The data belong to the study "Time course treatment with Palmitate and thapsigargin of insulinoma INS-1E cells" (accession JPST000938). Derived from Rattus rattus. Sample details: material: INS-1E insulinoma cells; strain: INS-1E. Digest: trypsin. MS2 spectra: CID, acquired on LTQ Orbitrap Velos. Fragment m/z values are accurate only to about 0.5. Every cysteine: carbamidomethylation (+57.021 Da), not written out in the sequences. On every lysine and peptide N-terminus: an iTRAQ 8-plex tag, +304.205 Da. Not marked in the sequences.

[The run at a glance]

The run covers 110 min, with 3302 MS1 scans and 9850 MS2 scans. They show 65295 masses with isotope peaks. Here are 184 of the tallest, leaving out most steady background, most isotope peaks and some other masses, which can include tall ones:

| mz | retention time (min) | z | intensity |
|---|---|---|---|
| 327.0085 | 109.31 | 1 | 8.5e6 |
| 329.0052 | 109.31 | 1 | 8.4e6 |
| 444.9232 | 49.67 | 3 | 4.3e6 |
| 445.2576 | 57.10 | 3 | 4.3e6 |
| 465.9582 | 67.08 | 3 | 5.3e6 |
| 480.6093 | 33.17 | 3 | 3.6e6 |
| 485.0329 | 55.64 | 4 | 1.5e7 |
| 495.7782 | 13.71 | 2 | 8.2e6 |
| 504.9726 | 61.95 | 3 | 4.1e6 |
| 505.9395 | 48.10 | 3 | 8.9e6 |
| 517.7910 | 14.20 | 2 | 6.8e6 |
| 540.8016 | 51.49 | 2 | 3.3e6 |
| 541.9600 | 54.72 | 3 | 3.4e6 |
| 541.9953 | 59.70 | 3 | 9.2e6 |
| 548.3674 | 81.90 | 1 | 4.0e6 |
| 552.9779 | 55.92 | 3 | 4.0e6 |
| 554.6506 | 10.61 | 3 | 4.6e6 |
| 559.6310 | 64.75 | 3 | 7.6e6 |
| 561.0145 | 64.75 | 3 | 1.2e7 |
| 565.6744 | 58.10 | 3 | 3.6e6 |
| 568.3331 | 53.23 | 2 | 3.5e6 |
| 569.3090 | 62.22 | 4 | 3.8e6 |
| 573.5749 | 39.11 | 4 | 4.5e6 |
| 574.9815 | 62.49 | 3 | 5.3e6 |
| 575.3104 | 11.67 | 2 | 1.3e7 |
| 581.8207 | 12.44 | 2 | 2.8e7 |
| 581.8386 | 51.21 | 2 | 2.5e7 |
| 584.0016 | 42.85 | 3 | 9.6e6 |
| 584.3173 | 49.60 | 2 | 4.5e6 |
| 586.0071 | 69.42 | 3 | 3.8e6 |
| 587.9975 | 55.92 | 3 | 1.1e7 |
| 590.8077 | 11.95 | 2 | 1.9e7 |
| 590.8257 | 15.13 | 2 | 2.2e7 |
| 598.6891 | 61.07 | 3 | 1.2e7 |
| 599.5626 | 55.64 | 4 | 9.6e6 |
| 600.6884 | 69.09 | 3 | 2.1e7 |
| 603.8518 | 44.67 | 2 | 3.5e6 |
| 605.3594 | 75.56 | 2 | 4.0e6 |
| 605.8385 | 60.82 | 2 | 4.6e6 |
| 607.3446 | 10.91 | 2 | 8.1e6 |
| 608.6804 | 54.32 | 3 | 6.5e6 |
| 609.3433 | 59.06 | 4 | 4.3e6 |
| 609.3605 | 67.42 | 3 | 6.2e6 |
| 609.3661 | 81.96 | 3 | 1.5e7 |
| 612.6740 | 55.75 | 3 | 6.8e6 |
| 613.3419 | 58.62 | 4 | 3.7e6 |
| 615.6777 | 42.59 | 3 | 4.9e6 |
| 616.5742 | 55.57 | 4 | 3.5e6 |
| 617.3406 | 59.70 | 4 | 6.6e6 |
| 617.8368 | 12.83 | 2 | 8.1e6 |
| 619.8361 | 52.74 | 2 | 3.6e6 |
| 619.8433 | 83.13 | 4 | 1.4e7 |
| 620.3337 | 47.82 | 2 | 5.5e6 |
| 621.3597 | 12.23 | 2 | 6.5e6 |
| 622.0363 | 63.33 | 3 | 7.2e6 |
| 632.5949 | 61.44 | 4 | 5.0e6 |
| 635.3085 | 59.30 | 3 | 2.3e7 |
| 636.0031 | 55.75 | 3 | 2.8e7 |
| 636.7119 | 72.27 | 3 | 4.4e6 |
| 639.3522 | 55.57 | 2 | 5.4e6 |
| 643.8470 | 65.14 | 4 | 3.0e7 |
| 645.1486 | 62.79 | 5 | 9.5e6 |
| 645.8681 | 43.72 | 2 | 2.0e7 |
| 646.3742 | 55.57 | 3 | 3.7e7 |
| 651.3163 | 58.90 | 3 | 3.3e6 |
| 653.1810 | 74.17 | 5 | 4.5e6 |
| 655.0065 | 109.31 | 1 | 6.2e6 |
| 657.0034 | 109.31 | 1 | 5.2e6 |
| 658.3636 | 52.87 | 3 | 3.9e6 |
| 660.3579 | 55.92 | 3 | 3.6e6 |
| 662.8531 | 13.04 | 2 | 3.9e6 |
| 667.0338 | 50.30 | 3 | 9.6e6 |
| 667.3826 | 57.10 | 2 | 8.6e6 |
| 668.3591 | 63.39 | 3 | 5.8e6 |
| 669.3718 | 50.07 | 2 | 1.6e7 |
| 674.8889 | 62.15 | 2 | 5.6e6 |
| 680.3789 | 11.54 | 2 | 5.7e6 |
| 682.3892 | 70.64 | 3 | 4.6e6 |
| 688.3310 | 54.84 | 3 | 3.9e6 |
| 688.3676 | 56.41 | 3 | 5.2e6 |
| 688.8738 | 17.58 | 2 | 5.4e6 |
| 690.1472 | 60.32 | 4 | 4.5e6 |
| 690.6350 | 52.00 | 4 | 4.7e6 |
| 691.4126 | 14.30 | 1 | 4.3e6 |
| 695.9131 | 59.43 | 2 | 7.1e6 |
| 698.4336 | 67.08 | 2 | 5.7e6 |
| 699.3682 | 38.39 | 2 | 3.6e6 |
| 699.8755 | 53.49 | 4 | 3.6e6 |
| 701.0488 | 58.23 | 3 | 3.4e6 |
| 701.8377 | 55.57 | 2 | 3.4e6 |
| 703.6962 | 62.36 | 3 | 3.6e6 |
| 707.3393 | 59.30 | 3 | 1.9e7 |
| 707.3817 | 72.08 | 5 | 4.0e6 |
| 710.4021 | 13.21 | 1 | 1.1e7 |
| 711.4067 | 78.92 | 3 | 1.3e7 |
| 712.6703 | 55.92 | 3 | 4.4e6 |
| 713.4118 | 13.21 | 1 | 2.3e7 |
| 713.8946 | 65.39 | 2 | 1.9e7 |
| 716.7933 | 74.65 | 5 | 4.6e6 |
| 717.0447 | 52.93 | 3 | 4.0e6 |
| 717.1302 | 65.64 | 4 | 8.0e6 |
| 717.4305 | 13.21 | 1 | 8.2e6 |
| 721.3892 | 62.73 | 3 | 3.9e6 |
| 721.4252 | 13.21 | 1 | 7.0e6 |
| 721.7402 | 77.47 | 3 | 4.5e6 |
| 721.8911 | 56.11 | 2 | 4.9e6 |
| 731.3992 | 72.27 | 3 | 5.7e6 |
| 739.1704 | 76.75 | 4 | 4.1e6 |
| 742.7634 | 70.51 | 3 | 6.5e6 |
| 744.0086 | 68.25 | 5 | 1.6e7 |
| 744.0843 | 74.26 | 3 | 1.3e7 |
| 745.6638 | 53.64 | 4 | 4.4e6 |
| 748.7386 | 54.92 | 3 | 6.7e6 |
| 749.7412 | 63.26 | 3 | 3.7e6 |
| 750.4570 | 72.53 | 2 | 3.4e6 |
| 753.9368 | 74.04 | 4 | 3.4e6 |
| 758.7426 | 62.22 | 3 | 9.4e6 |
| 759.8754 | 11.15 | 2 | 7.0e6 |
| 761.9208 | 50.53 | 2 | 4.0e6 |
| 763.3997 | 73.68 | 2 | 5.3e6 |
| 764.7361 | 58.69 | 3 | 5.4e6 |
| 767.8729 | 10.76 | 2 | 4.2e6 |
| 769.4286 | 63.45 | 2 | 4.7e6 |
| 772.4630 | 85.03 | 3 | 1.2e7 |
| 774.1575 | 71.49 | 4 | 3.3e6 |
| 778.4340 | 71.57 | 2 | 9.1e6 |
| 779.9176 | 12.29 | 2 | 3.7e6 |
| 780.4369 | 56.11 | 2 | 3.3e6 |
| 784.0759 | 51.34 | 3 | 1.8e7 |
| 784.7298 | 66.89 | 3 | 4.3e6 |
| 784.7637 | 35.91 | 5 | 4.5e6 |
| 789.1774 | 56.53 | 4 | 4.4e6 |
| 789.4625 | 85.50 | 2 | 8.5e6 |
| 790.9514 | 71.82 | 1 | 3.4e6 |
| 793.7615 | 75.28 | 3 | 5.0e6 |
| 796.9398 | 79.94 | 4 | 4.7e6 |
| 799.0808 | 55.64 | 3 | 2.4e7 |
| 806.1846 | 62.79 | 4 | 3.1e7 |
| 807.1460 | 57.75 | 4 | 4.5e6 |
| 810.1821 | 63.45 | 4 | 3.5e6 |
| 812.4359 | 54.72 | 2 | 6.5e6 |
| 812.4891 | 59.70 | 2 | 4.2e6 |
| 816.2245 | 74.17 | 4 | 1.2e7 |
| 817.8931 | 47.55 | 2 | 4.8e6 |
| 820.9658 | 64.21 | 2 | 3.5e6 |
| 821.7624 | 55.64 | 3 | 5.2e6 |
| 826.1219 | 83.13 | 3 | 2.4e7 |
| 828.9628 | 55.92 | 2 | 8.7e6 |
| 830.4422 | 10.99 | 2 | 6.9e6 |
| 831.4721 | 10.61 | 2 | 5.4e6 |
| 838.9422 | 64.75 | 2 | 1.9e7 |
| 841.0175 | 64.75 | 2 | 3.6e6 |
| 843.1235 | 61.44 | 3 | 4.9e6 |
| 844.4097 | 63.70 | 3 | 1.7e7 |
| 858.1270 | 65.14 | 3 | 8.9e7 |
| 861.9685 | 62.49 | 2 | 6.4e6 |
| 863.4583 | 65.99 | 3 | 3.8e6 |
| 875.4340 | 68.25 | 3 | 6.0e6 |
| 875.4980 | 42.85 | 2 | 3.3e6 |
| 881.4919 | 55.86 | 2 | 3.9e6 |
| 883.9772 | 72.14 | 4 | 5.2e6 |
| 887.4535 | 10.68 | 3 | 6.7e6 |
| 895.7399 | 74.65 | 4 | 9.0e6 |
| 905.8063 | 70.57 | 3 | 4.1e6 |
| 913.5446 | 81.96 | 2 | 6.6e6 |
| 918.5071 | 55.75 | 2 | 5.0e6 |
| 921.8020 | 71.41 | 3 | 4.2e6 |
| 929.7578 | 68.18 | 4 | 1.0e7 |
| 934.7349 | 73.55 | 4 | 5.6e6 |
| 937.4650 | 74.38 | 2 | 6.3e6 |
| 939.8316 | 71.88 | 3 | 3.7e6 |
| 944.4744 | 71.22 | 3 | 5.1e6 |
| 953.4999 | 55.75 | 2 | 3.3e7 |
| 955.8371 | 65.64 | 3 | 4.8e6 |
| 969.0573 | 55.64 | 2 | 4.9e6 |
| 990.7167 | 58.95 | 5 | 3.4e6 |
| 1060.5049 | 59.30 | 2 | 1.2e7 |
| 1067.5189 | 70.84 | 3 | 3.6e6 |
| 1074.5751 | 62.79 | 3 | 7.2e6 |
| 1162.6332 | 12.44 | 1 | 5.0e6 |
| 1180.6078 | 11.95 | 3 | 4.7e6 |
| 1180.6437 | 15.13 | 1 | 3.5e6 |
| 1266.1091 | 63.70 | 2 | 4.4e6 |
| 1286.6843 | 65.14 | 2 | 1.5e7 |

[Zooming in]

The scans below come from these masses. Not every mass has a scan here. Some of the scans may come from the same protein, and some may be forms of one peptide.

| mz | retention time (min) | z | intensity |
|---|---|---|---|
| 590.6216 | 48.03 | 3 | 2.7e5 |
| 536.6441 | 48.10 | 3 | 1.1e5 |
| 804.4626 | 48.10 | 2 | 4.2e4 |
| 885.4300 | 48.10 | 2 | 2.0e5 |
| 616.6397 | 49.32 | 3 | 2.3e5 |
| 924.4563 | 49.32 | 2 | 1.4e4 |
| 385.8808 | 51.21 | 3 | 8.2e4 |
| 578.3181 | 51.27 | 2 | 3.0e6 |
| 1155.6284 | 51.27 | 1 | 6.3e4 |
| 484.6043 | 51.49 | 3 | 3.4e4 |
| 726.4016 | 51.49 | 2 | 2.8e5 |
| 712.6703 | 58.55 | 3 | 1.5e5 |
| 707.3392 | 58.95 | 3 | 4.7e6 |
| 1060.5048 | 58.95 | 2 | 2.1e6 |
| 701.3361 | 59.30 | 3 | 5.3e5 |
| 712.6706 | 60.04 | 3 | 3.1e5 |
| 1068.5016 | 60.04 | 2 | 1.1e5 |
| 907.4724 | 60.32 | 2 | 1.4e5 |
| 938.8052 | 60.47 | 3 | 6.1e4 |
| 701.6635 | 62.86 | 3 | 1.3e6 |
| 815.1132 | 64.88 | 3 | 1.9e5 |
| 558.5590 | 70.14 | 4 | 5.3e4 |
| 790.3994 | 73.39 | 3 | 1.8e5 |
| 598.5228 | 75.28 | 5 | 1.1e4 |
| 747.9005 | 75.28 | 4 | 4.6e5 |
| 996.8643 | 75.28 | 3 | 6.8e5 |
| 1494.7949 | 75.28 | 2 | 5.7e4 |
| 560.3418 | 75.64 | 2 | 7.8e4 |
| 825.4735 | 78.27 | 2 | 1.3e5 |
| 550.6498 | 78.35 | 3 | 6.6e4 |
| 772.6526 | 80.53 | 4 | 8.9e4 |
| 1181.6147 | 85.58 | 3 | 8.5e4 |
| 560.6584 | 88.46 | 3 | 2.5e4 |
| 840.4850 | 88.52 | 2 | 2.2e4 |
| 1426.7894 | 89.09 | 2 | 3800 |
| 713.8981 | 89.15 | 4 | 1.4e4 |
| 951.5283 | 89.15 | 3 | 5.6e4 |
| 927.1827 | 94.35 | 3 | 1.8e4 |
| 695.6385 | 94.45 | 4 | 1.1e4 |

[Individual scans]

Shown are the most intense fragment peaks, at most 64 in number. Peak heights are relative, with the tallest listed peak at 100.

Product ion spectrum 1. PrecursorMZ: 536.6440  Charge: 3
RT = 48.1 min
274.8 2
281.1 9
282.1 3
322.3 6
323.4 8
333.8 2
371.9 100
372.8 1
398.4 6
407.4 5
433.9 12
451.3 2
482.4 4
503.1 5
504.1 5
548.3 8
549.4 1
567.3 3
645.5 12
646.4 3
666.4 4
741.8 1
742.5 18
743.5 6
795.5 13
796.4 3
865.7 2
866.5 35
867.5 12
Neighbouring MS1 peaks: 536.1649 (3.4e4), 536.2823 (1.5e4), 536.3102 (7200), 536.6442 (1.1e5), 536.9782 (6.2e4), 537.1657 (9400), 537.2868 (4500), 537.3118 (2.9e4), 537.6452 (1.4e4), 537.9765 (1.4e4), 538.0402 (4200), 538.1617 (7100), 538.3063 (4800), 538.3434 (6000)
Candidate sequences:
  DFVEAPPPK (prob. 0.99)
From: La ribonucleoprotein 1, translational regulator (Larp1, A0A8I6GJC3, Rattus norvegicus)
Interpreted peaks:
274.8	y2^2
323.4	y3^2
371.9	y4^2
407.4	y5^2
433.9	b5^2
482.4	b6^2
548.3	y2
567.3	b2
645.5	y3
646.4	y3+i
666.4	b3
742.5	y4
743.5	y4+i
795.5	b4
796.4	b4+i
866.5	b5
867.5	b5+i

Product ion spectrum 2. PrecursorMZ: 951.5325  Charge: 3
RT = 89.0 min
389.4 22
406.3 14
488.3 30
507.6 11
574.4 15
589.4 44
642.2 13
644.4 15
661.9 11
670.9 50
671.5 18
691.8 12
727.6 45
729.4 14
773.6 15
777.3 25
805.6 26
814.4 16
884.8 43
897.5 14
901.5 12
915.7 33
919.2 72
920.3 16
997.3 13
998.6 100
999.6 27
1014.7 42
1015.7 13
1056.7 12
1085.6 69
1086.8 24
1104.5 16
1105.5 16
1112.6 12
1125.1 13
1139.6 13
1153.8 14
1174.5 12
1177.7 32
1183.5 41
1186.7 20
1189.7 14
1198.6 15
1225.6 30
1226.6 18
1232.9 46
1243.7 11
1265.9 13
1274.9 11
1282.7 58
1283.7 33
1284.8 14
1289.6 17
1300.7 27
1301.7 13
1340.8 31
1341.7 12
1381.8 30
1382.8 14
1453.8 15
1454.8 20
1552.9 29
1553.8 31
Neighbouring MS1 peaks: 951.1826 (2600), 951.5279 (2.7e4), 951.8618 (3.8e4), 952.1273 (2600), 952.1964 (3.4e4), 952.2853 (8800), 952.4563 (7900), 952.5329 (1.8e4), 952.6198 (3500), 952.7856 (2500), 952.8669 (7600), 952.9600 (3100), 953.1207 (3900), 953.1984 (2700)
Candidate sequences:
  TPLIADVYYIVGGTSPQEGVVITR (prob. 0.90)
From: N-acylethanolamine-hydrolyzing acid amidase (Naaa, Q5KTC7, Rattus norvegicus)
Interpreted peaks:
389.4	y3
406.3	b1
488.3	y4
589.4	b8^2
644.4	y6
670.9	b9^2
727.6	b10^2
729.4	b4
773.6	y7
805.6	b12^2
884.8	b14^2
897.5	b6-H2O
901.5	y8
915.7	b6
919.2	b15-H2O^2
998.6	y9
999.6	y9+i
1014.7	b7
1015.7	b7+i
1085.6	y10
1086.8	y10+i
1177.7	b8
1183.5	b20^2
1186.7	y11
1232.9	b21^2
1243.7	y12
1300.7	y13
1301.7	y13+i
1340.8	b9
1341.7	b9+i
1381.8	y14-H2O
1382.8	y14-H2O+i
1453.8	b10
1552.9	b11
1553.8	b11+i

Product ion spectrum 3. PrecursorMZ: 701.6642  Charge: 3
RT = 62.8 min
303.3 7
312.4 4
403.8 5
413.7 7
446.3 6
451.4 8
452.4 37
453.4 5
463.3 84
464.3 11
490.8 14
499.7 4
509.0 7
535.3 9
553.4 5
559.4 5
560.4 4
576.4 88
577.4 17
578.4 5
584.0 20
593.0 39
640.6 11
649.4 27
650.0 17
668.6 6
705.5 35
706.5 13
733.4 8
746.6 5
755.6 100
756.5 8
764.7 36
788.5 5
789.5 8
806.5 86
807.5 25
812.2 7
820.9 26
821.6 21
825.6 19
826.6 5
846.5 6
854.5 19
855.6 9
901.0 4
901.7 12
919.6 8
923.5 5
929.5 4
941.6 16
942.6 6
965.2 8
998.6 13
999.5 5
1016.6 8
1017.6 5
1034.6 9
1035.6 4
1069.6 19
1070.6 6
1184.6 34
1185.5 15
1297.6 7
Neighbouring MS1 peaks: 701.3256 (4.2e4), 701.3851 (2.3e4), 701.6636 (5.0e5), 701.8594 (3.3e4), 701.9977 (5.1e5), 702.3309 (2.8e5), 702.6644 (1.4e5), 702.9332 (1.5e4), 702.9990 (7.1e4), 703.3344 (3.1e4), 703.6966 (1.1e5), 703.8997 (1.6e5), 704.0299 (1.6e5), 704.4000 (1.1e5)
Candidate sequences:
  M[Oxidation]TN[Ammonia-loss]GFSGADLTEICQR (prob. 0.70)
From: Transitional endoplasmic reticulum ATPase (Vcp, P46462, Rattus norvegicus), if the peptide is right
Interpreted peaks:
303.3	y2
403.8	y6^2
446.3	y3-NH3
452.4	b1
453.4	b1+i
463.3	y3
464.3	y3+i
535.3	b8^2 or b2-H2O
559.4	y4-NH3
576.4	y4
577.4	y4+i
584.0	b9-H2O^2
593.0	b9^2
640.6	b10-H2O^2
649.4	b10^2
705.5	y5
706.5	y5+i
755.6	b12-H2O^2
764.7	b12^2
788.5	y6-H2O
789.5	y6-NH3
806.5	y6
807.5	y6+i
820.9	b13^2
854.5	b5
855.6	b5+i
901.0	b14^2
919.6	y7
923.5	b6-H2O
941.6	b6
942.6	b6+i
965.2	b15^2
998.6	b7
999.5	b7+i
1016.6	y8-H2O
1034.6	y8
1035.6	y8+i
1069.6	b8
1070.6	b8+i
1184.6	b9
1185.5	b9+i
1297.6	b10

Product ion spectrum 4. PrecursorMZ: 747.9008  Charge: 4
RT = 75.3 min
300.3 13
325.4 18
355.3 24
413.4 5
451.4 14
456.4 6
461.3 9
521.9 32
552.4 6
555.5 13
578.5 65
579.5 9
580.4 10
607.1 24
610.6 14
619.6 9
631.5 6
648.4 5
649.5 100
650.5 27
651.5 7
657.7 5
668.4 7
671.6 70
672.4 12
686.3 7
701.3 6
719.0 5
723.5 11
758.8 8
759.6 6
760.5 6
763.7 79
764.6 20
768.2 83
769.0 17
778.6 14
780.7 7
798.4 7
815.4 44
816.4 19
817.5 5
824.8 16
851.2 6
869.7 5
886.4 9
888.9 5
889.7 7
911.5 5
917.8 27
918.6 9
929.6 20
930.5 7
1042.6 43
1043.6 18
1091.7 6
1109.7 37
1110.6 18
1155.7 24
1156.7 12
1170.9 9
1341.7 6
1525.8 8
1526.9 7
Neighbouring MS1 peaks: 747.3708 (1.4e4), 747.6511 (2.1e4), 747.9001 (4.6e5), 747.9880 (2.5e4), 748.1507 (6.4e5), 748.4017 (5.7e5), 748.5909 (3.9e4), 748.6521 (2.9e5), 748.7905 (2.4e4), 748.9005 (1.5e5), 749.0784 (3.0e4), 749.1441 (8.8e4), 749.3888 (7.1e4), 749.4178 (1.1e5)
Candidate sequences:
  YM[Oxidation]NSLLIGELAPEQPSFEPTK (prob. 0.99)
From: Acyl-CoA (8-3)-desaturase (Fads1, Q920R3, Rattus norvegicus)
Interpreted peaks:
325.4	y3^2
451.4	y1
521.9	b6^2
552.4	y2
555.5	y7^2
578.5	b7^2
607.1	b8^2
619.6	y8^2
631.5	y3-H2O
649.5	y3
650.5	y3+i
671.6	b9^2
701.3	a3
719.0	b10-H2O^2
723.5	y10-H2O^2
763.7	b11^2
768.2	y11^2
778.6	y4
798.4	b4-H2O
824.8	y12^2
888.9	y13^2
911.5	b5-H2O
917.8	y14^2
929.6	b5
930.5	b5+i
1042.6	b6
1043.6	b6+i
1091.7	y7-H2O
1109.7	y7
1110.6	y7+i
1155.7	b7
1156.7	b7+i
1170.9	b18^2
1341.7	b9
1525.8	b11
1526.9	b11+i

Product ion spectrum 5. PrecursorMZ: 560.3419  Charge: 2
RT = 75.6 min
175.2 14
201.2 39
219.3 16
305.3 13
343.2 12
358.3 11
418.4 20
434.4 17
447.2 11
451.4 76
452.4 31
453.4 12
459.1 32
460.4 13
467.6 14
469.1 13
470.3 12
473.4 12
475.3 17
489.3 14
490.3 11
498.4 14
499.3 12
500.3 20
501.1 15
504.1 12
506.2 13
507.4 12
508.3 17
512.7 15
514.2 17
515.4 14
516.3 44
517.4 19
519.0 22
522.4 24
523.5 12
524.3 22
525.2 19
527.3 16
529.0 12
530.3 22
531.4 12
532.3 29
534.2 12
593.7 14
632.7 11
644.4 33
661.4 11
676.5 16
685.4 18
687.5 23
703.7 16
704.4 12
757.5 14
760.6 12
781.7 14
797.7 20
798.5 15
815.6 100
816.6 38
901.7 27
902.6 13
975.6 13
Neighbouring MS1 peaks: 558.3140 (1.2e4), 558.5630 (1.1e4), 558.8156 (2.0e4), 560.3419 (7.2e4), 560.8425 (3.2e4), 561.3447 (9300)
Candidate sequences: unidentified

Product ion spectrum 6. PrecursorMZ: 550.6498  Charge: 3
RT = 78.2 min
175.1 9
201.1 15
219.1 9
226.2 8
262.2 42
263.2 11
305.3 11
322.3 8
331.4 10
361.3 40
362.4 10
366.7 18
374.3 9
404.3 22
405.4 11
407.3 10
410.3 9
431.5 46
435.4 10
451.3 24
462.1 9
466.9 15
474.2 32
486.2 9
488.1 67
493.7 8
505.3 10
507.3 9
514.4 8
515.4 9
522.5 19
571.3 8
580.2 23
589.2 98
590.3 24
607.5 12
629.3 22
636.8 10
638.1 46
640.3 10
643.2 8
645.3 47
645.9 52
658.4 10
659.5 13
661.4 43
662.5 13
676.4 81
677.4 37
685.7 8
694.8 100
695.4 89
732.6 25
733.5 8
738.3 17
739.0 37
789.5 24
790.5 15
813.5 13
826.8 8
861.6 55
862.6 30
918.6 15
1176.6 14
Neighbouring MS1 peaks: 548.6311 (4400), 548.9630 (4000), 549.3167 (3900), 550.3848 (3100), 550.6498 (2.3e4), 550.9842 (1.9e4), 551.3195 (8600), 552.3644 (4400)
Candidate sequences:
  VGSIAELSDLVSR (prob. 0.99)
From: Ankyrin repeat- and BTB/POZ domain-containing protein 3 (Abtb3, D4AC89, Rattus norvegicus)
Interpreted peaks:
175.1	y1
262.2	y2
361.3	y3
362.4	y3+i
404.3	b1
431.5	b6^2
474.2	y4
488.1	b7^2
522.5	b8-H2O^2
589.2	y5 or b9^2
645.3	b10^2
658.4	y6-H2O
661.4	b4
662.5	b4+i
676.4	y6
677.4	y6+i
694.8	b11^2
732.6	b5
733.5	b5+i
789.5	y7
790.5	y7+i
861.6	b6
862.6	b6+i
918.6	y8
1176.6	b9

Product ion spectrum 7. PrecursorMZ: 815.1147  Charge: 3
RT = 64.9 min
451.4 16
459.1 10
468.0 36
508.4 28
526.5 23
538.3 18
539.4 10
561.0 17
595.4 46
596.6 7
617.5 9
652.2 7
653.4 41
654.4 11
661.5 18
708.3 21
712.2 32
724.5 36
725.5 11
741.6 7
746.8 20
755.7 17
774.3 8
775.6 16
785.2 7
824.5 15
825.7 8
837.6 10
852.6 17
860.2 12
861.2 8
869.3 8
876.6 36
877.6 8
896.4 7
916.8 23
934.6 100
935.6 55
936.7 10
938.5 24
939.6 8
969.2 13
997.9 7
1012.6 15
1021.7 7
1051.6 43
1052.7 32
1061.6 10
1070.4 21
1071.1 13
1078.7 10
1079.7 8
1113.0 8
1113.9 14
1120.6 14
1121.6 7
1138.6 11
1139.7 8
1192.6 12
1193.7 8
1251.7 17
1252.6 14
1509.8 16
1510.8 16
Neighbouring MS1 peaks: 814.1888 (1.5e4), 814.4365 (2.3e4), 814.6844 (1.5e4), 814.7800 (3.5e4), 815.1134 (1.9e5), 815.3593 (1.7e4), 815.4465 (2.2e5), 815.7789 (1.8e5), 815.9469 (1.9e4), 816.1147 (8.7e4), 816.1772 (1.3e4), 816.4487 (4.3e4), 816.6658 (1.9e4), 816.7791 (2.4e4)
Candidate sequences:
  EQVYNISINGSPLADSK (prob. 0.99)
From: Borealin (Cdca8, Q6AXW0, Rattus norvegicus)
Interpreted peaks:
451.4	y1
468.0	y6^2
526.5	b6^2
538.3	y2
617.5	b8-H2O^2
653.4	y3
654.4	y3+i
661.5	b3
712.2	b10^2
724.5	y4
725.5	y4+i
755.7	b11^2
824.5	b4
825.7	b4+i
837.6	y5
896.4	b14^2
934.6	y6
935.6	y6+i
938.5	b5
939.6	b5+i
1021.7	y7
1051.6	b6
1052.7	b6+i
1061.6	y8-NH3
1078.7	y8
1079.7	y8+i
1120.6	b7-H2O
1138.6	b7
1139.7	b7+i
1192.6	y9
1193.7	y9+i
1251.7	b8
1252.6	b8+i
1509.8	b11
1510.8	b11+i

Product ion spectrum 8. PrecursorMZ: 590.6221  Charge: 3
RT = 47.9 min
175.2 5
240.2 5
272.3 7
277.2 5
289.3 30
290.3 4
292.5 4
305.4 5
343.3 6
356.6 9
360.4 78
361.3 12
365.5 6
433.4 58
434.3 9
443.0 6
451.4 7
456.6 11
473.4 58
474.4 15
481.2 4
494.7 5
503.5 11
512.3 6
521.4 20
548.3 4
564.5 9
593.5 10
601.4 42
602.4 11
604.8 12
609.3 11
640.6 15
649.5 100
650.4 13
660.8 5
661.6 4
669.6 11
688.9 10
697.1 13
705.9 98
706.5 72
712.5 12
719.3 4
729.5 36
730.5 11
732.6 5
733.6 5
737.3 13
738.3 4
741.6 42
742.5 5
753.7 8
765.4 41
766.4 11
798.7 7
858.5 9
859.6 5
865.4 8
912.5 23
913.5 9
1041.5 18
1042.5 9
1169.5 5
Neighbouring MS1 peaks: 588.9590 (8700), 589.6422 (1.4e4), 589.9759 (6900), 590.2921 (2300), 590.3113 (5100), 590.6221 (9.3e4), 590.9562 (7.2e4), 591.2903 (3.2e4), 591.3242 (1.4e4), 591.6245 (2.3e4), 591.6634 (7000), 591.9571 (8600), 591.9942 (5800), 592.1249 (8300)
Candidate sequences:
  QCGDFEQQLANR (prob. 0.99)
From: Conserved oligomeric Golgi complex subunit 7 (Cog7, Q3T1G7, Rattus norvegicus)
Interpreted peaks:
175.2	y1
272.3	y2-NH3
289.3	y2
343.3	y3-NH3
360.4	y3
361.3	y3+i
365.5	y6^2
433.4	b1
434.3	b1+i
473.4	y4
474.4	y4+i
503.5	y8^2
521.4	b6^2
593.5	b2
601.4	y5
602.4	y5+i
640.6	b8-H2O^2
649.5	b8^2
669.6	y11^2
697.1	b9-H2O^2
705.9	b9^2
712.5	y6-NH3
729.5	y6
730.5	y6+i
732.6	b10-H2O^2
741.6	b10^2
765.4	b4
766.4	b4+i
798.7	b11^2
858.5	y7
859.6	y7+i
912.5	b5
913.5	b5+i
1041.5	b6
1042.5	b6+i
1169.5	b7

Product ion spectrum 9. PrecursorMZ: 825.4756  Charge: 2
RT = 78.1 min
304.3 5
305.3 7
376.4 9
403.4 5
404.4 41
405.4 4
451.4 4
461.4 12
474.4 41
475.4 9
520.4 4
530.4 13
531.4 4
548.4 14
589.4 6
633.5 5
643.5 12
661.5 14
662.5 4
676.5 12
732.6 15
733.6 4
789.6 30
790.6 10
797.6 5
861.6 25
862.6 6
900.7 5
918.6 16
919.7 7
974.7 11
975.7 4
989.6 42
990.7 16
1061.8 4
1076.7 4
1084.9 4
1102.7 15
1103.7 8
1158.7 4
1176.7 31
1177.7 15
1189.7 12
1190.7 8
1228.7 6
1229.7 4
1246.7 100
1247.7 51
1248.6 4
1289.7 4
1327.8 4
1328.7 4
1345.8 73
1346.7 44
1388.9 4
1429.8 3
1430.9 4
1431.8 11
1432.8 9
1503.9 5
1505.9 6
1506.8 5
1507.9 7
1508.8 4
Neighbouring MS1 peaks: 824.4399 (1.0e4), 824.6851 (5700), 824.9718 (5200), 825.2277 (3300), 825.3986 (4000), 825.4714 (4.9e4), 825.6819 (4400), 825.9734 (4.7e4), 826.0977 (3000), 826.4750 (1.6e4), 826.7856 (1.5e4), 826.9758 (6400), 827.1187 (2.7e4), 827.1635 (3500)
Same neutral mass as scan 6, at another charge and at about the same time. Shared peaks include scan 6's b4, b5, b6, b9, y4, y6, y7 and y8.
Candidate sequences:
  VGSIAELSDLVSR (prob. 0.90)
From: Ankyrin repeat- and BTB/POZ domain-containing protein 3 (Abtb3, D4AC89, Rattus norvegicus)
Interpreted peaks:
376.4	a1
404.4	b1
405.4	b1+i
461.4	b2
474.4	y4
475.4	y4+i
520.4	a3
530.4	b3-H2O
548.4	b3
589.4	y5
633.5	a4
643.5	b4-H2O
661.5	b4
662.5	b4+i
676.5	y6
732.6	b5
733.6	b5+i
789.6	y7
790.6	y7+i
861.6	b6
862.6	b6+i
900.7	y8-H2O
918.6	y8
919.7	y8+i
974.7	b7
975.7	b7+i
989.6	y9
990.7	y9+i
1061.8	b8
1102.7	y10
1103.7	y10+i
1158.7	b9-H2O
1176.7	b9
1177.7	b9+i
1189.7	y11
1190.7	y11+i
1228.7	y12-H2O
1246.7	y12
1247.7	y12+i
1289.7	b10
1388.9	b11

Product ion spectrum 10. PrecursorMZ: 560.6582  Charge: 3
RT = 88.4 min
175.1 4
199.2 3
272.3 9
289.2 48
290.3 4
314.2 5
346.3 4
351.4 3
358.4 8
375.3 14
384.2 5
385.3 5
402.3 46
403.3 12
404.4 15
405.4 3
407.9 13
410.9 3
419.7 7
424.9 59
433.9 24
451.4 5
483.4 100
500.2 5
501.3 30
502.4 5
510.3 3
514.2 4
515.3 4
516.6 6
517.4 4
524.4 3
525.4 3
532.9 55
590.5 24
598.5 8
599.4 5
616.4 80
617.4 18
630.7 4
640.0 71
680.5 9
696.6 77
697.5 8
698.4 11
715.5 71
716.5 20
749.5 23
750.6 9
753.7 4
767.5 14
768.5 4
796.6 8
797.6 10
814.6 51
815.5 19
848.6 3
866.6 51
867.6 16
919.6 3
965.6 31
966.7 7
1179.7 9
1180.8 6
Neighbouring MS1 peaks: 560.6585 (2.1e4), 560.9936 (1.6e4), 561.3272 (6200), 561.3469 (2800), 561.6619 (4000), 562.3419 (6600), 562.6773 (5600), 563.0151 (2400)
Candidate sequences:
  VFESVVVDVLNR (prob. 0.99)
From: Vacuolar protein sorting 13 homolog A (Vps13a, A0A8I5ZVN0, Rattus norvegicus)
Interpreted peaks:
175.1	y1
272.3	y2-NH3
289.2	y2
358.4	y6^2
402.3	y3
403.3	y3+i
404.4	b1
405.4	b1+i
407.9	y7^2
433.9	b5^2
483.4	b6^2 or y4-H2O
532.9	b7^2
590.5	b8^2
598.5	y5-H2O
616.4	y5
617.4	y5+i
640.0	b9^2
680.5	b3
696.6	b10^2
698.4	y6-NH3
715.5	y6
716.5	y6+i
749.5	b4-H2O
750.6	b4-H2O+i
753.7	b11^2
767.5	b4
768.5	b4+i
796.6	y7-H2O
814.6	y7
815.5	y7+i
848.6	b5-H2O
866.6	b5
867.6	b5+i
965.6	b6
966.7	b6+i
1179.7	b8
1180.8	b8+i

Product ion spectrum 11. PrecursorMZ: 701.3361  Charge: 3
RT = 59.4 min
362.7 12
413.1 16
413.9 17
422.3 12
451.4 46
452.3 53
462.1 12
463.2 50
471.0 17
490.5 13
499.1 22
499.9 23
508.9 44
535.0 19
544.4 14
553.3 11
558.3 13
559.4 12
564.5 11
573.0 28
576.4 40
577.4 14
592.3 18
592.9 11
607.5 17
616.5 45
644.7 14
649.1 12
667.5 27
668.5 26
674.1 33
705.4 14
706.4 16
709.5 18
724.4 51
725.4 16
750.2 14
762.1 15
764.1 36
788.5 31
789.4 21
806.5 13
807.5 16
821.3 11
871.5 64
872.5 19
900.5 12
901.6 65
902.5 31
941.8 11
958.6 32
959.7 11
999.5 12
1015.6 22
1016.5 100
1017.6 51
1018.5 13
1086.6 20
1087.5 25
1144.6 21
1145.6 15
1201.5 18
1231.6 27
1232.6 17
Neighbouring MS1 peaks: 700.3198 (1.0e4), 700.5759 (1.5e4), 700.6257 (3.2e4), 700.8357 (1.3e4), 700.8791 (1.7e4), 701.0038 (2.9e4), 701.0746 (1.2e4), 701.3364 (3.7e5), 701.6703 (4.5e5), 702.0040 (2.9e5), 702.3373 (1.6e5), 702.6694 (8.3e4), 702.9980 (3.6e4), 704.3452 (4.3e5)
Candidate sequences:
  M[Oxidation]TNGFSGAD[Dehydrated]LTEICQR (prob. 0.50)
  M[Oxidation]TNGFSGADLT[Dehydrated]EICQR (prob. 0.30)
Same sequence; the site is what is uncertain.
From: Transitional endoplasmic reticulum ATPase (Vcp, P46462, Rattus norvegicus), if the peptide is right
Interpreted peaks, taking the likeliest candidate:
452.3	b1
463.2	y3
508.9	y8^2
535.0	b8-H2O^2
553.3	b2
558.3	y4-H2O
573.0	y10^2
576.4	y4
577.4	y4+i
592.3	b9^2
616.5	y11^2
649.1	b10^2
667.5	b3
705.4	y5
706.4	b4-H2O
724.4	b4
725.4	b4+i
764.1	b12^2
788.5	y6-H2O
806.5	y6
871.5	b5
872.5	b5+i
900.5	b14^2
901.6	y7-H2O
902.5	y7-H2O+i
958.6	b6
959.7	b6+i
999.5	y8-NH3
1015.6	b7
1016.5	y8
1017.6	y8+i
1086.6	b8
1087.5	y9
1144.6	y10
1145.6	y10+i
1231.6	y11
1232.6	y11+i

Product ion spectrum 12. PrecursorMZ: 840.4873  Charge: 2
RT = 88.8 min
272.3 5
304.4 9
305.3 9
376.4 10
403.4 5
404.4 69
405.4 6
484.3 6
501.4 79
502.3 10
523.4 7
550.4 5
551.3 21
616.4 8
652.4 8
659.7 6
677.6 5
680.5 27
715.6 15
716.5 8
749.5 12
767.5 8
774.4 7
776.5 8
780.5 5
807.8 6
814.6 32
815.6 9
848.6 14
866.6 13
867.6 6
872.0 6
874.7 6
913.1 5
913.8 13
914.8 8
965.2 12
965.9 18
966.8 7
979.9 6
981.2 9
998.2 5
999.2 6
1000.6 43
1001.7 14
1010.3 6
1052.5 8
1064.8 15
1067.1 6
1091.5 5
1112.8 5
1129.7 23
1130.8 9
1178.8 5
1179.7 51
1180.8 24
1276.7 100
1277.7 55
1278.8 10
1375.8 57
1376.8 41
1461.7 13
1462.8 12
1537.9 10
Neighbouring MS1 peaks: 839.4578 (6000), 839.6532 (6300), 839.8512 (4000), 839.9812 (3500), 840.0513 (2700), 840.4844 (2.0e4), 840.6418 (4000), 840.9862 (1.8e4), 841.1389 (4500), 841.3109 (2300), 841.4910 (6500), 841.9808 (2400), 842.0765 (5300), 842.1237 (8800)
Same neutral mass as scan 10, at another charge and at about the same time. The peaks in common include that scan's b1, b3, b4, b5, b8, y5, y6 and y7.
Candidate sequences:
  VFESVVVDVLNR (prob. 0.99)
From: Vacuolar protein sorting 13 homolog A (Vps13a, A0A8I5ZVN0, Rattus norvegicus)
Interpreted peaks:
272.3	y2-NH3
376.4	a1
404.4	b1
405.4	b1+i
484.3	y4-NH3
501.4	y4
502.3	y4+i
523.4	a2
551.3	b2
616.4	y5
652.4	a3
680.5	b3
715.6	y6
716.5	y6+i
749.5	b4-H2O
767.5	b4
814.6	y7
815.6	y7+i
848.6	b5-H2O
866.6	b5
867.6	b5+i
913.8	y8
914.8	y8+i
1000.6	y9
1001.7	y9+i
1064.8	b7
1112.8	y10-NH3
1129.7	y10
1130.8	y10+i
1179.7	b8
1180.8	b8+i
1276.7	y11
1277.7	y11+i

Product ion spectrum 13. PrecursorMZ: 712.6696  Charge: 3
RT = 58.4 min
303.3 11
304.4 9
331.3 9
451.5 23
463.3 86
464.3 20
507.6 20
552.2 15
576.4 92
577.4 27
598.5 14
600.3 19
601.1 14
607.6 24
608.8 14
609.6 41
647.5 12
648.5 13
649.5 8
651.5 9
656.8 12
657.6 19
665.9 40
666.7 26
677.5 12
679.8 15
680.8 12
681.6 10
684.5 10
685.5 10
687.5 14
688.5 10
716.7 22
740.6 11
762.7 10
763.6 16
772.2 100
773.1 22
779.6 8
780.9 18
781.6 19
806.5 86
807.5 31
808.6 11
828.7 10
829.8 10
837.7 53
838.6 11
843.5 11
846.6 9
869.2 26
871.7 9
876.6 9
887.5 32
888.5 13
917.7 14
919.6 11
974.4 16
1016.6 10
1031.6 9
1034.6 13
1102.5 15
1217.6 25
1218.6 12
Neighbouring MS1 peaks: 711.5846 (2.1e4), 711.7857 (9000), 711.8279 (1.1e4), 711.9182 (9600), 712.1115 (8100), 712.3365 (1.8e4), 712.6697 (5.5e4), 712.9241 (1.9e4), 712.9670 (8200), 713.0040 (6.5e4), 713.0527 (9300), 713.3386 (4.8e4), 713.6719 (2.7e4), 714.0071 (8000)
Candidate sequences:
  M[Dioxidation]TNGFSGADLTEICQR (prob. 0.80)
From: Transitional endoplasmic reticulum ATPase (Vcp, P46462, Rattus norvegicus), if the peptide is right
Interpreted peaks:
303.3	y2
463.3	y3
464.3	y3+i
576.4	y4
577.4	y4+i
609.6	b9^2
665.9	b10^2
716.7	b11^2
740.6	b4
772.2	b12-H2O^2
780.9	b12^2
806.5	y6
807.5	y6+i
828.7	b13-H2O^2
837.7	b13^2
887.5	b5
888.5	b5+i
917.7	b14^2
919.6	y7
974.4	b6
1031.6	b7
1034.6	y8
1217.6	b9
1218.6	b9+i

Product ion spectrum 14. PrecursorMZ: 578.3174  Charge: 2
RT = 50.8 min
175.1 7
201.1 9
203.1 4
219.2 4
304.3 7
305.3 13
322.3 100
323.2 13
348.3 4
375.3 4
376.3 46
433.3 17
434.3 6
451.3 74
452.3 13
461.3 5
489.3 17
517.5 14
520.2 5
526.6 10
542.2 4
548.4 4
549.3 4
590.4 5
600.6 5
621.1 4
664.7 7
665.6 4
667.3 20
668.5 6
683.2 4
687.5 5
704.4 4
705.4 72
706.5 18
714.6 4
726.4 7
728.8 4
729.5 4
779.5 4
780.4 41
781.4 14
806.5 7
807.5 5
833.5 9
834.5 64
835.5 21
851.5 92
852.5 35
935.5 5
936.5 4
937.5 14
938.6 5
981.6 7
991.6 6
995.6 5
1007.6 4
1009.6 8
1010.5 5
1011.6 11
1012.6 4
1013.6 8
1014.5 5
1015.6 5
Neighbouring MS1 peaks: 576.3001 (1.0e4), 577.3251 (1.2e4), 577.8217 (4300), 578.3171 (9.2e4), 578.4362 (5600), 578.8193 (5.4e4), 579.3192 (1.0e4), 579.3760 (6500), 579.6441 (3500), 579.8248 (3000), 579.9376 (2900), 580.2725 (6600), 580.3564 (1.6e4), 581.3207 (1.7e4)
Candidate sequences:
  ALTDEFR (prob. 0.98)
From: Acyl-CoA (8-3)-desaturase (Fads1, Q920R3, Rattus norvegicus)
Interpreted peaks:
175.1	y1
305.3	y2-NH3
322.3	y2
348.3	a1
376.3	b1
433.3	y3-H2O
451.3	y3
452.3	y3+i
461.3	a2
489.3	b2
549.3	y4-NH3
590.4	b3
667.3	y5
668.5	y5+i
687.5	b4-H2O
705.4	b4
706.5	b4+i
780.4	y6
781.4	y6+i
806.5	a5
834.5	b5
835.5	b5+i
981.6	b6

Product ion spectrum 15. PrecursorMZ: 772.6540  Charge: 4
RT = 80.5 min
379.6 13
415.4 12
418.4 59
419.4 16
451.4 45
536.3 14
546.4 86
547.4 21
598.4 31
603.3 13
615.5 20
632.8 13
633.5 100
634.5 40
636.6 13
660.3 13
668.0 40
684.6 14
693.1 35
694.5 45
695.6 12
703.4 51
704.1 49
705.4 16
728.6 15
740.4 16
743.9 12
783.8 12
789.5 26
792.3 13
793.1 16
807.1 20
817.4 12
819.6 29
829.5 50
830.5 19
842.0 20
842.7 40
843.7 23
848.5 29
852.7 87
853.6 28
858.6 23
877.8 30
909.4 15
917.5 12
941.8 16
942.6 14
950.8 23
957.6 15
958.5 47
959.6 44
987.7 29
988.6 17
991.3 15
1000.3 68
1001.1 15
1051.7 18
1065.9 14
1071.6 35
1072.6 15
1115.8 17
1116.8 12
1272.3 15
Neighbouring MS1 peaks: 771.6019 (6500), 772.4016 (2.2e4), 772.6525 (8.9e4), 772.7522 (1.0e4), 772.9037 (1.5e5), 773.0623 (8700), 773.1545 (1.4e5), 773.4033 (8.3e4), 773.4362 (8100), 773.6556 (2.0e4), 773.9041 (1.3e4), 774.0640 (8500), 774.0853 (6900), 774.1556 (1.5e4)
Candidate sequences:
  IQSPQEW[Dioxidation]EAVQALTVLEACM[Oxidation]K (prob. 0.90)
From: ADP-ribosylation factor-binding protein GGA3 (Gga3, A0A0G2JV04, Rattus norvegicus)
Interpreted peaks:
415.4	y4^2
418.4	b1
419.4	b1+i
451.4	y1
536.3	y6^2
546.4	b2
547.4	b2+i
598.4	y2
615.5	b3-H2O
633.5	b3
634.5	b3+i
636.6	y8^2
693.1	y9^2
728.6	y10^2
740.4	y3-H2O
829.5	y4
830.5	y4+i
842.0	y12^2
852.7	b12^2
858.6	b5
877.8	y13^2
958.5	y5
987.7	b6
988.6	b6+i
1000.3	b15-H2O^2
1065.9	b16^2
1071.6	y6
1072.6	y6+i
1115.8	y16^2

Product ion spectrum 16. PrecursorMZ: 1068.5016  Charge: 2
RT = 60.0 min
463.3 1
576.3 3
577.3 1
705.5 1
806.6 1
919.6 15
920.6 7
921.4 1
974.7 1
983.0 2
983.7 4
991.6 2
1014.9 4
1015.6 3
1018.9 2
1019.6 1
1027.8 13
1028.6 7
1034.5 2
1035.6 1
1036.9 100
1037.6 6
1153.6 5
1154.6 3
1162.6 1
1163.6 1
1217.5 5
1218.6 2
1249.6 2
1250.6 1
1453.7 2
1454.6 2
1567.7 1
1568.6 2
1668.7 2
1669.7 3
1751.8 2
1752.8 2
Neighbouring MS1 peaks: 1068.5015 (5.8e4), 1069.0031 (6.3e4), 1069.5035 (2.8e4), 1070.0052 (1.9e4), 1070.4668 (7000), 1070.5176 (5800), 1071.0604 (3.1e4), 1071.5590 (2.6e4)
Candidate sequences:
  M[Dioxidation]TNGFSGADLTEICQR (prob. 0.40)
From: Transitional endoplasmic reticulum ATPase (Vcp, P46462, Rattus norvegicus), if the peptide is right
Interpreted peaks:
463.3	y3
576.3	y4
577.3	y4+i
919.6	y7
920.6	y7+i
1217.5	b9
1218.6	b9+i
1249.6	y11
1250.6	y11+i
1668.7	y15
1669.7	y15+i

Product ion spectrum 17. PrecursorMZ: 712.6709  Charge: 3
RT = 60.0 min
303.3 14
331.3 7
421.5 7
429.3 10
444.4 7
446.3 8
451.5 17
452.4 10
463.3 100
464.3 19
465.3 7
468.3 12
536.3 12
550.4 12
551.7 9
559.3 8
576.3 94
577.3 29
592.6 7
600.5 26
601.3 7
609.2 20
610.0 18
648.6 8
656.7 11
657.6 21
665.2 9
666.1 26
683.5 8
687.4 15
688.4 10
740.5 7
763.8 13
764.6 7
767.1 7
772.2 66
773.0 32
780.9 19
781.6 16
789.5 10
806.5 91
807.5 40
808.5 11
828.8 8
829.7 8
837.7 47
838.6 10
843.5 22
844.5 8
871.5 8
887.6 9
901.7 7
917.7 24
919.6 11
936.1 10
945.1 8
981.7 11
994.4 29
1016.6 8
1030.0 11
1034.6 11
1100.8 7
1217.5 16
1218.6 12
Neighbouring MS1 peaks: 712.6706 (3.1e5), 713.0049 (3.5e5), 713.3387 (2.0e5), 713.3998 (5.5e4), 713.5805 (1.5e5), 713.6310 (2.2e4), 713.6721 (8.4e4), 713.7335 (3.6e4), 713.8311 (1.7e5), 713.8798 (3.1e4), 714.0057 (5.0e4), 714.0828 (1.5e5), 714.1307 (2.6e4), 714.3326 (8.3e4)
Candidate sequences:
  M[Dioxidation]TNGFSGADLTEICQR (prob. 0.85)
From: Transitional endoplasmic reticulum ATPase (Vcp, P46462, Rattus norvegicus)
Interpreted peaks:
303.3	y2
444.4	b5^2
446.3	y3-NH3
463.3	y3
464.3	y3+i
468.3	b1
559.3	y4-NH3
576.3	y4
577.3	y4+i
600.5	b9-H2O^2
666.1	b10^2
683.5	b3
687.4	y5-H2O
740.5	b4
772.2	b12-H2O^2
780.9	b12^2
789.5	y6-NH3
806.5	y6
807.5	y6+i
837.7	b13^2
887.6	b5
917.7	b14^2
919.6	y7
981.7	b15^2
1016.6	y8-H2O
1034.6	y8
1217.5	b9
1218.6	b9+i

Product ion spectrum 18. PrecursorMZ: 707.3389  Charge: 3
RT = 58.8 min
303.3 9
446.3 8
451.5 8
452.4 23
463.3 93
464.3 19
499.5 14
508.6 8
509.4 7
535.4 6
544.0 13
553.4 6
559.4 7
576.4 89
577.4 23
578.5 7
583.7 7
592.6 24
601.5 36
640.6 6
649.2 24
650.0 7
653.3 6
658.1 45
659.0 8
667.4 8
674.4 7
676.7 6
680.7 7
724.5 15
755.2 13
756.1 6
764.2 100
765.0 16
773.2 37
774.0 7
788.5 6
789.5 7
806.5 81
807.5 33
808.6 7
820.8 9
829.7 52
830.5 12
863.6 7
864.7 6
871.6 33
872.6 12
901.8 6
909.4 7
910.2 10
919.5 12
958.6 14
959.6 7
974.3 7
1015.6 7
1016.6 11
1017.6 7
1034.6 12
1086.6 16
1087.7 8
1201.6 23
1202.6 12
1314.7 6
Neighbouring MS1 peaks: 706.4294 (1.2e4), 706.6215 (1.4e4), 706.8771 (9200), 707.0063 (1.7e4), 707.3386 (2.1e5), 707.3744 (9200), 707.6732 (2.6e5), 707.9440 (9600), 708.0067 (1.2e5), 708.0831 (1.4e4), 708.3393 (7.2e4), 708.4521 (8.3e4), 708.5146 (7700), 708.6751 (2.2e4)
Against scan 17, the neutral mass is about 16.00 Da lighter. Shared peaks include that scan's y2, y3, y4, y6, y7 and y8. Shifted by that mass: scan 17's b1 to 452.4, b3 to 667.4, b4 to 724.5, b5 to 871.6, b9 to 1201.6.
Candidate sequences:
  M[Oxidation]TNGFSGADLTEICQR (prob. 0.99)
From: Transitional endoplasmic reticulum ATPase (Vcp, P46462, Rattus norvegicus)
Interpreted peaks:
303.3	y2
446.3	y3-NH3
452.4	b1
463.3	y3
464.3	y3+i
544.0	b8^2
559.4	y4-NH3
576.4	y4
577.4	y4+i
592.6	b9-H2O^2
601.5	b9^2
649.2	b10-H2O^2
658.1	b10^2
667.4	b3
724.5	b4
764.2	b12-H2O^2
773.2	b12^2
788.5	y6-H2O
789.5	y6-NH3
806.5	y6
807.5	y6+i
820.8	b13-H2O^2
829.7	b13^2
871.6	b5
872.6	b5+i
909.4	b14^2
919.5	y7
958.6	b6
959.6	b6+i
1015.6	b7
1016.6	y8-H2O
1034.6	y8
1086.6	b8
1087.7	b8+i
1201.6	b9
1202.6	b9+i
1314.7	b10

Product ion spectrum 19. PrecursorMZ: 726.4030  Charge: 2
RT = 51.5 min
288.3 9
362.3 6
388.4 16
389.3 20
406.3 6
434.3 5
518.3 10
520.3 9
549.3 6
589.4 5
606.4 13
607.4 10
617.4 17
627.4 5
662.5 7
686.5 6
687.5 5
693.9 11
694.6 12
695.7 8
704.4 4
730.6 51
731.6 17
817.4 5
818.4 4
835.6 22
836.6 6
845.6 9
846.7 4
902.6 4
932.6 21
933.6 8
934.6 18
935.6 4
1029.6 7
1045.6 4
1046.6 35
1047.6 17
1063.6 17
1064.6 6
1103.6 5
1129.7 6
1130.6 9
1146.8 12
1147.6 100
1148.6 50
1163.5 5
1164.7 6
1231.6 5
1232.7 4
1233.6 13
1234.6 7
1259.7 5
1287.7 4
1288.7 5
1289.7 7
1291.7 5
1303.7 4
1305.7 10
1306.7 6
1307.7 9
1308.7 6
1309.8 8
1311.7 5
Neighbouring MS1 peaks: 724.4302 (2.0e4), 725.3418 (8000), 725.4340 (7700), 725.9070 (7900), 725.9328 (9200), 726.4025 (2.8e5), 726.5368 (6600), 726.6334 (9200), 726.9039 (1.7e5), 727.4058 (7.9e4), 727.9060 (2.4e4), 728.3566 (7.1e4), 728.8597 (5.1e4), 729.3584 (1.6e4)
Candidate sequences:
  TNSDIVETLR (prob. 0.99)
From: Myocyte-specific enhancer factor 2C (Mef2c, A0A096MJY4, Rattus norvegicus)
Interpreted peaks:
288.3	y2
389.3	y3
406.3	b1
518.3	y4
520.3	b2
589.4	b3-H2O
607.4	b3
617.4	y5
694.6	a4
704.4	b4-H2O
730.6	y6
731.6	y6+i
817.4	b5-H2O
835.6	b5
836.6	b5+i
845.6	y7
846.7	y7+i
932.6	y8
933.6	y8+i
934.6	b6
935.6	b6+i
1029.6	y9-NH3
1045.6	b7-H2O
1046.6	y9
1047.6	y9+i
1063.6	b7
1064.6	b7+i
1146.8	b8-H2O
1147.6	b8-NH3
1148.6	b8-NH3+i
1164.7	b8
1259.7	b9-H2O

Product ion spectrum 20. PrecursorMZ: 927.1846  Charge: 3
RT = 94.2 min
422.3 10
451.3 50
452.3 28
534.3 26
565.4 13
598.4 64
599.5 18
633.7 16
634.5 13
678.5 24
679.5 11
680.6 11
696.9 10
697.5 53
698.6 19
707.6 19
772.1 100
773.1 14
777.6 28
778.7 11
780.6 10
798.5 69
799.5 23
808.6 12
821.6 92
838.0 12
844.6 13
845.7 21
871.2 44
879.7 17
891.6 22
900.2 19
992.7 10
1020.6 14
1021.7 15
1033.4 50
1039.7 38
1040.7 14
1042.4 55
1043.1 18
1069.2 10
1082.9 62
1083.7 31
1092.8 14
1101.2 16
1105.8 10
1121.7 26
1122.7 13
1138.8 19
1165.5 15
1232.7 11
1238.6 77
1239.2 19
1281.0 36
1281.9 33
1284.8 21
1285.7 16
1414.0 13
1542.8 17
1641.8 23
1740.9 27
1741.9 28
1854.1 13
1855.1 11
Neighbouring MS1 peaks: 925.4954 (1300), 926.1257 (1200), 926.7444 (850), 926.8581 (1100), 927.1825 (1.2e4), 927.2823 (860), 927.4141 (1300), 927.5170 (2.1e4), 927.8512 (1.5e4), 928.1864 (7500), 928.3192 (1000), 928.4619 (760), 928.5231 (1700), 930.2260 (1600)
Candidate sequences:
  FILVENTYEEVVLQTVM[Oxidation]K (prob. 0.99)
From: Protein Niban 2 (Niban2, B4F7E8, Rattus norvegicus)
Interpreted peaks:
451.3	y1
565.4	b2
598.4	y2
599.5	y2+i
678.5	b3
679.5	b3+i
697.5	y3
698.6	y3+i
707.6	b9^2
772.1	b10^2
777.6	b4
778.7	b4+i
798.5	y4
799.5	y4+i
821.6	b11^2
871.2	b12^2
992.7	a6
1020.6	b6
1021.7	y6-H2O
1033.4	b15-H2O^2
1039.7	y6
1040.7	y6+i
1042.4	b15^2
1082.9	b16-H2O^2
1121.7	b7
1122.7	b7+i
1138.8	y7
1165.5	b17^2
1284.8	b8
1285.7	b8+i
1542.8	b10
1740.9	b12
1741.9	b12+i
1854.1	b13
1855.1	b13+i

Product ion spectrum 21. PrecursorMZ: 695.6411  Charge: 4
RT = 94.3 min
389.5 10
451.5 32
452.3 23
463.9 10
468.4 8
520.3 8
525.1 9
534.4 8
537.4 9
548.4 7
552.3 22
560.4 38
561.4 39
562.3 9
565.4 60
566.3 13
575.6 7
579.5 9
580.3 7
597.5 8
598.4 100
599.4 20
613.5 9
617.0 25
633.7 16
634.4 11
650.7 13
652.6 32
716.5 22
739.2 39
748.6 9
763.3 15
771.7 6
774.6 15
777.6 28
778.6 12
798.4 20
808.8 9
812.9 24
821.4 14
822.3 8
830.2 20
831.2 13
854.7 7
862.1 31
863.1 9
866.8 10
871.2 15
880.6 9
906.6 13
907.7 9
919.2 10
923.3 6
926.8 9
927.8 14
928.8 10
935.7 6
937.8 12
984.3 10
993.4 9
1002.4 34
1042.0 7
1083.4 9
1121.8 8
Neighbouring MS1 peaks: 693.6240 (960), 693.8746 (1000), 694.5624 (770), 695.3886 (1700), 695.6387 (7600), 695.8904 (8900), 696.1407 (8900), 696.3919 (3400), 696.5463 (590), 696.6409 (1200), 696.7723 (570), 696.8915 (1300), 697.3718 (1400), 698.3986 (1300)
The same neutral mass as scan 20, at another charge and at about the same time. Shared peaks include scan 20's b2, b4, b12^2, b15^2, y1, y2 and y4.
Candidate sequences:
  FILVENTYEEVVLQTVM[Oxidation]K (prob. 0.99)
From: Protein Niban 2 (Niban2, B4F7E8, Rattus norvegicus)
Interpreted peaks:
451.5	y1
463.9	y5^2
520.3	y6^2
537.4	a2
548.4	b2-NH3
561.4	b7^2
565.4	b2
566.3	b2+i
598.4	y2
599.4	y2+i
748.6	y10^2
777.6	b4
778.6	b4+i
798.4	y4
830.2	y11^2
862.1	b12-H2O^2
871.2	b12^2
880.6	y12^2
906.6	b5
907.7	b5+i
927.8	b13^2
937.8	y13^2
1002.4	y14^2
1042.0	b15^2

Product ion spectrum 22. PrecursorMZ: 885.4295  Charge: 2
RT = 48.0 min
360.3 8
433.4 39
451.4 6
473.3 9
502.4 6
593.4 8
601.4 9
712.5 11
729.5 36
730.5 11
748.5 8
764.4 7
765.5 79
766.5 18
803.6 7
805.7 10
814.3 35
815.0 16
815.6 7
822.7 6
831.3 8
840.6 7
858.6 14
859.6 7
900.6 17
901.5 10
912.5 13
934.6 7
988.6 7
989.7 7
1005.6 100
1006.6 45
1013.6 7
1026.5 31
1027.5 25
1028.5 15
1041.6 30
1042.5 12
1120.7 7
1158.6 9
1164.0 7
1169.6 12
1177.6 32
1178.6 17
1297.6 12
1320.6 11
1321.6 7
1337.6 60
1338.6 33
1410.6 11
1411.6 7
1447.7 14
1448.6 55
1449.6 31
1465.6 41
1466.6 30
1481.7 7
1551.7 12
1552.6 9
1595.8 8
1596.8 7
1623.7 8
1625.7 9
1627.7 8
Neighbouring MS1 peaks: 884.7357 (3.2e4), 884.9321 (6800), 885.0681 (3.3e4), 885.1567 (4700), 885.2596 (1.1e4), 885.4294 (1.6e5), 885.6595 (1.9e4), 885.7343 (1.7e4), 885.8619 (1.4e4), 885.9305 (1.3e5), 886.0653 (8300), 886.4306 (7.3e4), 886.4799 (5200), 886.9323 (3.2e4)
Same neutral mass as scan 8, in a different charge state and at about the same time. Recurring here: scan 8's b5, b6, b7, y3, y4, y5, y6 and y7.
Candidate sequences:
  QCGDFEQQLANR (prob. 0.99)
From: Conserved oligomeric Golgi complex subunit 7 (Cog7, Q3T1G7, Rattus norvegicus)
Interpreted peaks:
360.3	y3
433.4	b1
473.3	y4
593.4	b2
601.4	y5
712.5	y6-NH3
729.5	y6
730.5	y6+i
748.5	b4-NH3
765.5	b4
766.5	b4+i
840.6	y7-H2O
858.6	y7
859.6	y7+i
912.5	b5
988.6	y8-NH3
1005.6	y8
1006.6	y8+i
1013.6	a6
1041.6	b6
1042.5	b6+i
1120.7	y9
1169.6	b7
1177.6	y10
1178.6	y10+i
1297.6	b8
1320.6	y11-NH3
1321.6	y11-NH3+i
1337.6	y11
1338.6	y11+i
1410.6	b9
1411.6	b9+i
1481.7	b10
1595.8	b11
1596.8	b11+i

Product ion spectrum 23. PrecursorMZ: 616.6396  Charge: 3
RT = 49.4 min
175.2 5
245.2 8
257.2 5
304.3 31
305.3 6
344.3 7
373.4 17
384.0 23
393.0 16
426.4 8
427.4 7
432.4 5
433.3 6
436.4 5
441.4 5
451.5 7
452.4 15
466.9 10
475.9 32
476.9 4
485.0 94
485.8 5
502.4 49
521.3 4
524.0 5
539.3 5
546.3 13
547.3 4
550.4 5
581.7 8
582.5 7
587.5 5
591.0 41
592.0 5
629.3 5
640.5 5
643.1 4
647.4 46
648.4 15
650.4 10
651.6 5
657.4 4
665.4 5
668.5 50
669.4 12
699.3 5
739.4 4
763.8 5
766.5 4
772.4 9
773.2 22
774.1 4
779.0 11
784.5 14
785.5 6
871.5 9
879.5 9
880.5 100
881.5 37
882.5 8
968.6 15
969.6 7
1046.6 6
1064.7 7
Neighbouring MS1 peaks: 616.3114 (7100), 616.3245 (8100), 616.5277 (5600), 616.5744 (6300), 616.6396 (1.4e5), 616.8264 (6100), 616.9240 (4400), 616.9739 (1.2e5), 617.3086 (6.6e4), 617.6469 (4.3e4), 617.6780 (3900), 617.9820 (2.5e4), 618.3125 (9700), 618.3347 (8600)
Candidate sequences:
  FSEPDPSHTLEER (prob. 0.99)
From: SPARC-related modular calcium binding protein 1 (Smoc1, Q6IE50, Rattus norvegicus)
Interpreted peaks:
175.2	y1
304.3	y2
384.0	y6-H2O^2
393.0	y6^2
433.3	y3
436.4	y7^2
452.4	b1
475.9	y8-H2O^2
485.0	y8^2
521.3	b2-H2O
539.3	b2
546.3	y4
547.3	y4+i
591.0	y10^2
629.3	y5-H2O
640.5	a3
647.4	y5
648.4	y5+i
650.4	b3-H2O
651.6	b3-H2O+i
668.5	b3
669.4	b3+i
773.2	b11^2
784.5	y6
785.5	y6+i
871.5	y7
880.5	b5
881.5	b5+i
968.6	y8
969.6	y8+i
1046.6	b7-H2O
1064.7	b7

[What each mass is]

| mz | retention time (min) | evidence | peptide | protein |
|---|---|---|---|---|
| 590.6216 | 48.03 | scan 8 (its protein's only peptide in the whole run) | QCGDFEQQLANR | Cog7 (rests on one peptide) |
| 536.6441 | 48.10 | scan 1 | DFVEAPPPK | Larp1 |
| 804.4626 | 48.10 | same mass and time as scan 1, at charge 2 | DFVEAPPPK | Larp1 |
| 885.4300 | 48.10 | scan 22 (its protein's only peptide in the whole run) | QCGDFEQQLANR | Cog7 (rests on one peptide) |
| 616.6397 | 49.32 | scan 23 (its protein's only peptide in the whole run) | FSEPDPSHTLEER | Smoc1 (rests on one peptide) |
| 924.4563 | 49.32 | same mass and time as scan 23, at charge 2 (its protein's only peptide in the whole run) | FSEPDPSHTLEER | Smoc1 (rests on one peptide) |
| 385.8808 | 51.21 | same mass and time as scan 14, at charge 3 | ALTDEFR | Fads1 |
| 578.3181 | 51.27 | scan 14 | ALTDEFR | Fads1 |
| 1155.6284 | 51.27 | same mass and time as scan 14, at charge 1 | ALTDEFR | Fads1 |
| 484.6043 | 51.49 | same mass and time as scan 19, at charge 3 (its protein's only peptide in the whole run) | TNSDIVETLR | Mef2c (rests on one peptide) |
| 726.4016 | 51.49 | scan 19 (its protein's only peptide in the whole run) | TNSDIVETLR | Mef2c (rests on one peptide) |
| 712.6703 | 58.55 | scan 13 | M[Dioxidation]TNGFSGADLTEICQR (uncertain) | Vcp, if the peptide is right |
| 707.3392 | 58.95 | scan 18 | M[Oxidation]TNGFSGADLTEICQR | Vcp |
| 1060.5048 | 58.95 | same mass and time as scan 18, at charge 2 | M[Oxidation]TNGFSGADLTEICQR | Vcp |
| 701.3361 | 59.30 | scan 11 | M[Oxidation]TNGFSGAD[Dehydrated]LTEICQR (uncertain) | Vcp, if the peptide is right |
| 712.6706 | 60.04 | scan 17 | M[Dioxidation]TNGFSGADLTEICQR | Vcp |
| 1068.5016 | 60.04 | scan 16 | M[Dioxidation]TNGFSGADLTEICQR (only a guess) | Vcp, if the peptide is right |
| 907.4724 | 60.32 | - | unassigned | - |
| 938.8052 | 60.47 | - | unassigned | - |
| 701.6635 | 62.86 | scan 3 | M[Oxidation]TN[Ammonia-loss]GFSGADLTEICQR (uncertain) | Vcp, if the peptide is right |
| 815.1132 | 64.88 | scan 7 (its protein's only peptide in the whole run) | EQVYNISINGSPLADSK | Cdca8 (rests on one peptide) |
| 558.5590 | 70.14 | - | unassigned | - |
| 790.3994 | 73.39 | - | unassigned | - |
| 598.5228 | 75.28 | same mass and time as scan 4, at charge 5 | YM[Oxidation]NSLLIGELAPEQPSFEPTK | Fads1 |
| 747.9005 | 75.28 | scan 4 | YM[Oxidation]NSLLIGELAPEQPSFEPTK | Fads1 |
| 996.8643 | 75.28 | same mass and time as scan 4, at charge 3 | YM[Oxidation]NSLLIGELAPEQPSFEPTK | Fads1 |
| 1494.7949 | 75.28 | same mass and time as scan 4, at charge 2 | YM[Oxidation]NSLLIGELAPEQPSFEPTK | Fads1 |
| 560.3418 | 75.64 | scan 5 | unassigned | - |
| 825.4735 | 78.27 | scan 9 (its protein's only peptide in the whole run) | VGSIAELSDLVSR | Abtb3 (rests on one peptide) |
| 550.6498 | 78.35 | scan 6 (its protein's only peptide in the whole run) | VGSIAELSDLVSR | Abtb3 (rests on one peptide) |
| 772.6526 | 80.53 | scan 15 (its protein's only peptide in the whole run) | IQSPQEW[Dioxidation]EAVQALTVLEACM[Oxidation]K | Gga3 (rests on one peptide) |
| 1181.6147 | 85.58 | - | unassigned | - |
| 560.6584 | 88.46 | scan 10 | VFESVVVDVLNR | Vps13a |
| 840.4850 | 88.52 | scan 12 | VFESVVVDVLNR | Vps13a |
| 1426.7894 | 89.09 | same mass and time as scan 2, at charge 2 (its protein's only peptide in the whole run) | TPLIADVYYIVGGTSPQEGVVITR | Naaa (rests on one peptide) |
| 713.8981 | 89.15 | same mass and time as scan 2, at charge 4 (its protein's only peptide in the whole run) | TPLIADVYYIVGGTSPQEGVVITR | Naaa (rests on one peptide) |
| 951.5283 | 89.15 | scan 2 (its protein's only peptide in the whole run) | TPLIADVYYIVGGTSPQEGVVITR | Naaa (rests on one peptide) |
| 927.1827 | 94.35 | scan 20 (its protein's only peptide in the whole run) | FILVENTYEEVVLQTVM[Oxidation]K | Niban2 (rests on one peptide) |
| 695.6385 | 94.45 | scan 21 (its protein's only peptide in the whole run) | FILVENTYEEVVLQTVM[Oxidation]K | Niban2 (rests on one peptide) |

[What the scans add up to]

- Scans 4 and 14: 2 peptides of Acyl-CoA (8-3)-desaturase (Fads1, Q920R3, Rattus norvegicus). These scans cover residues 87-107 and 110-116 of its 447 residues.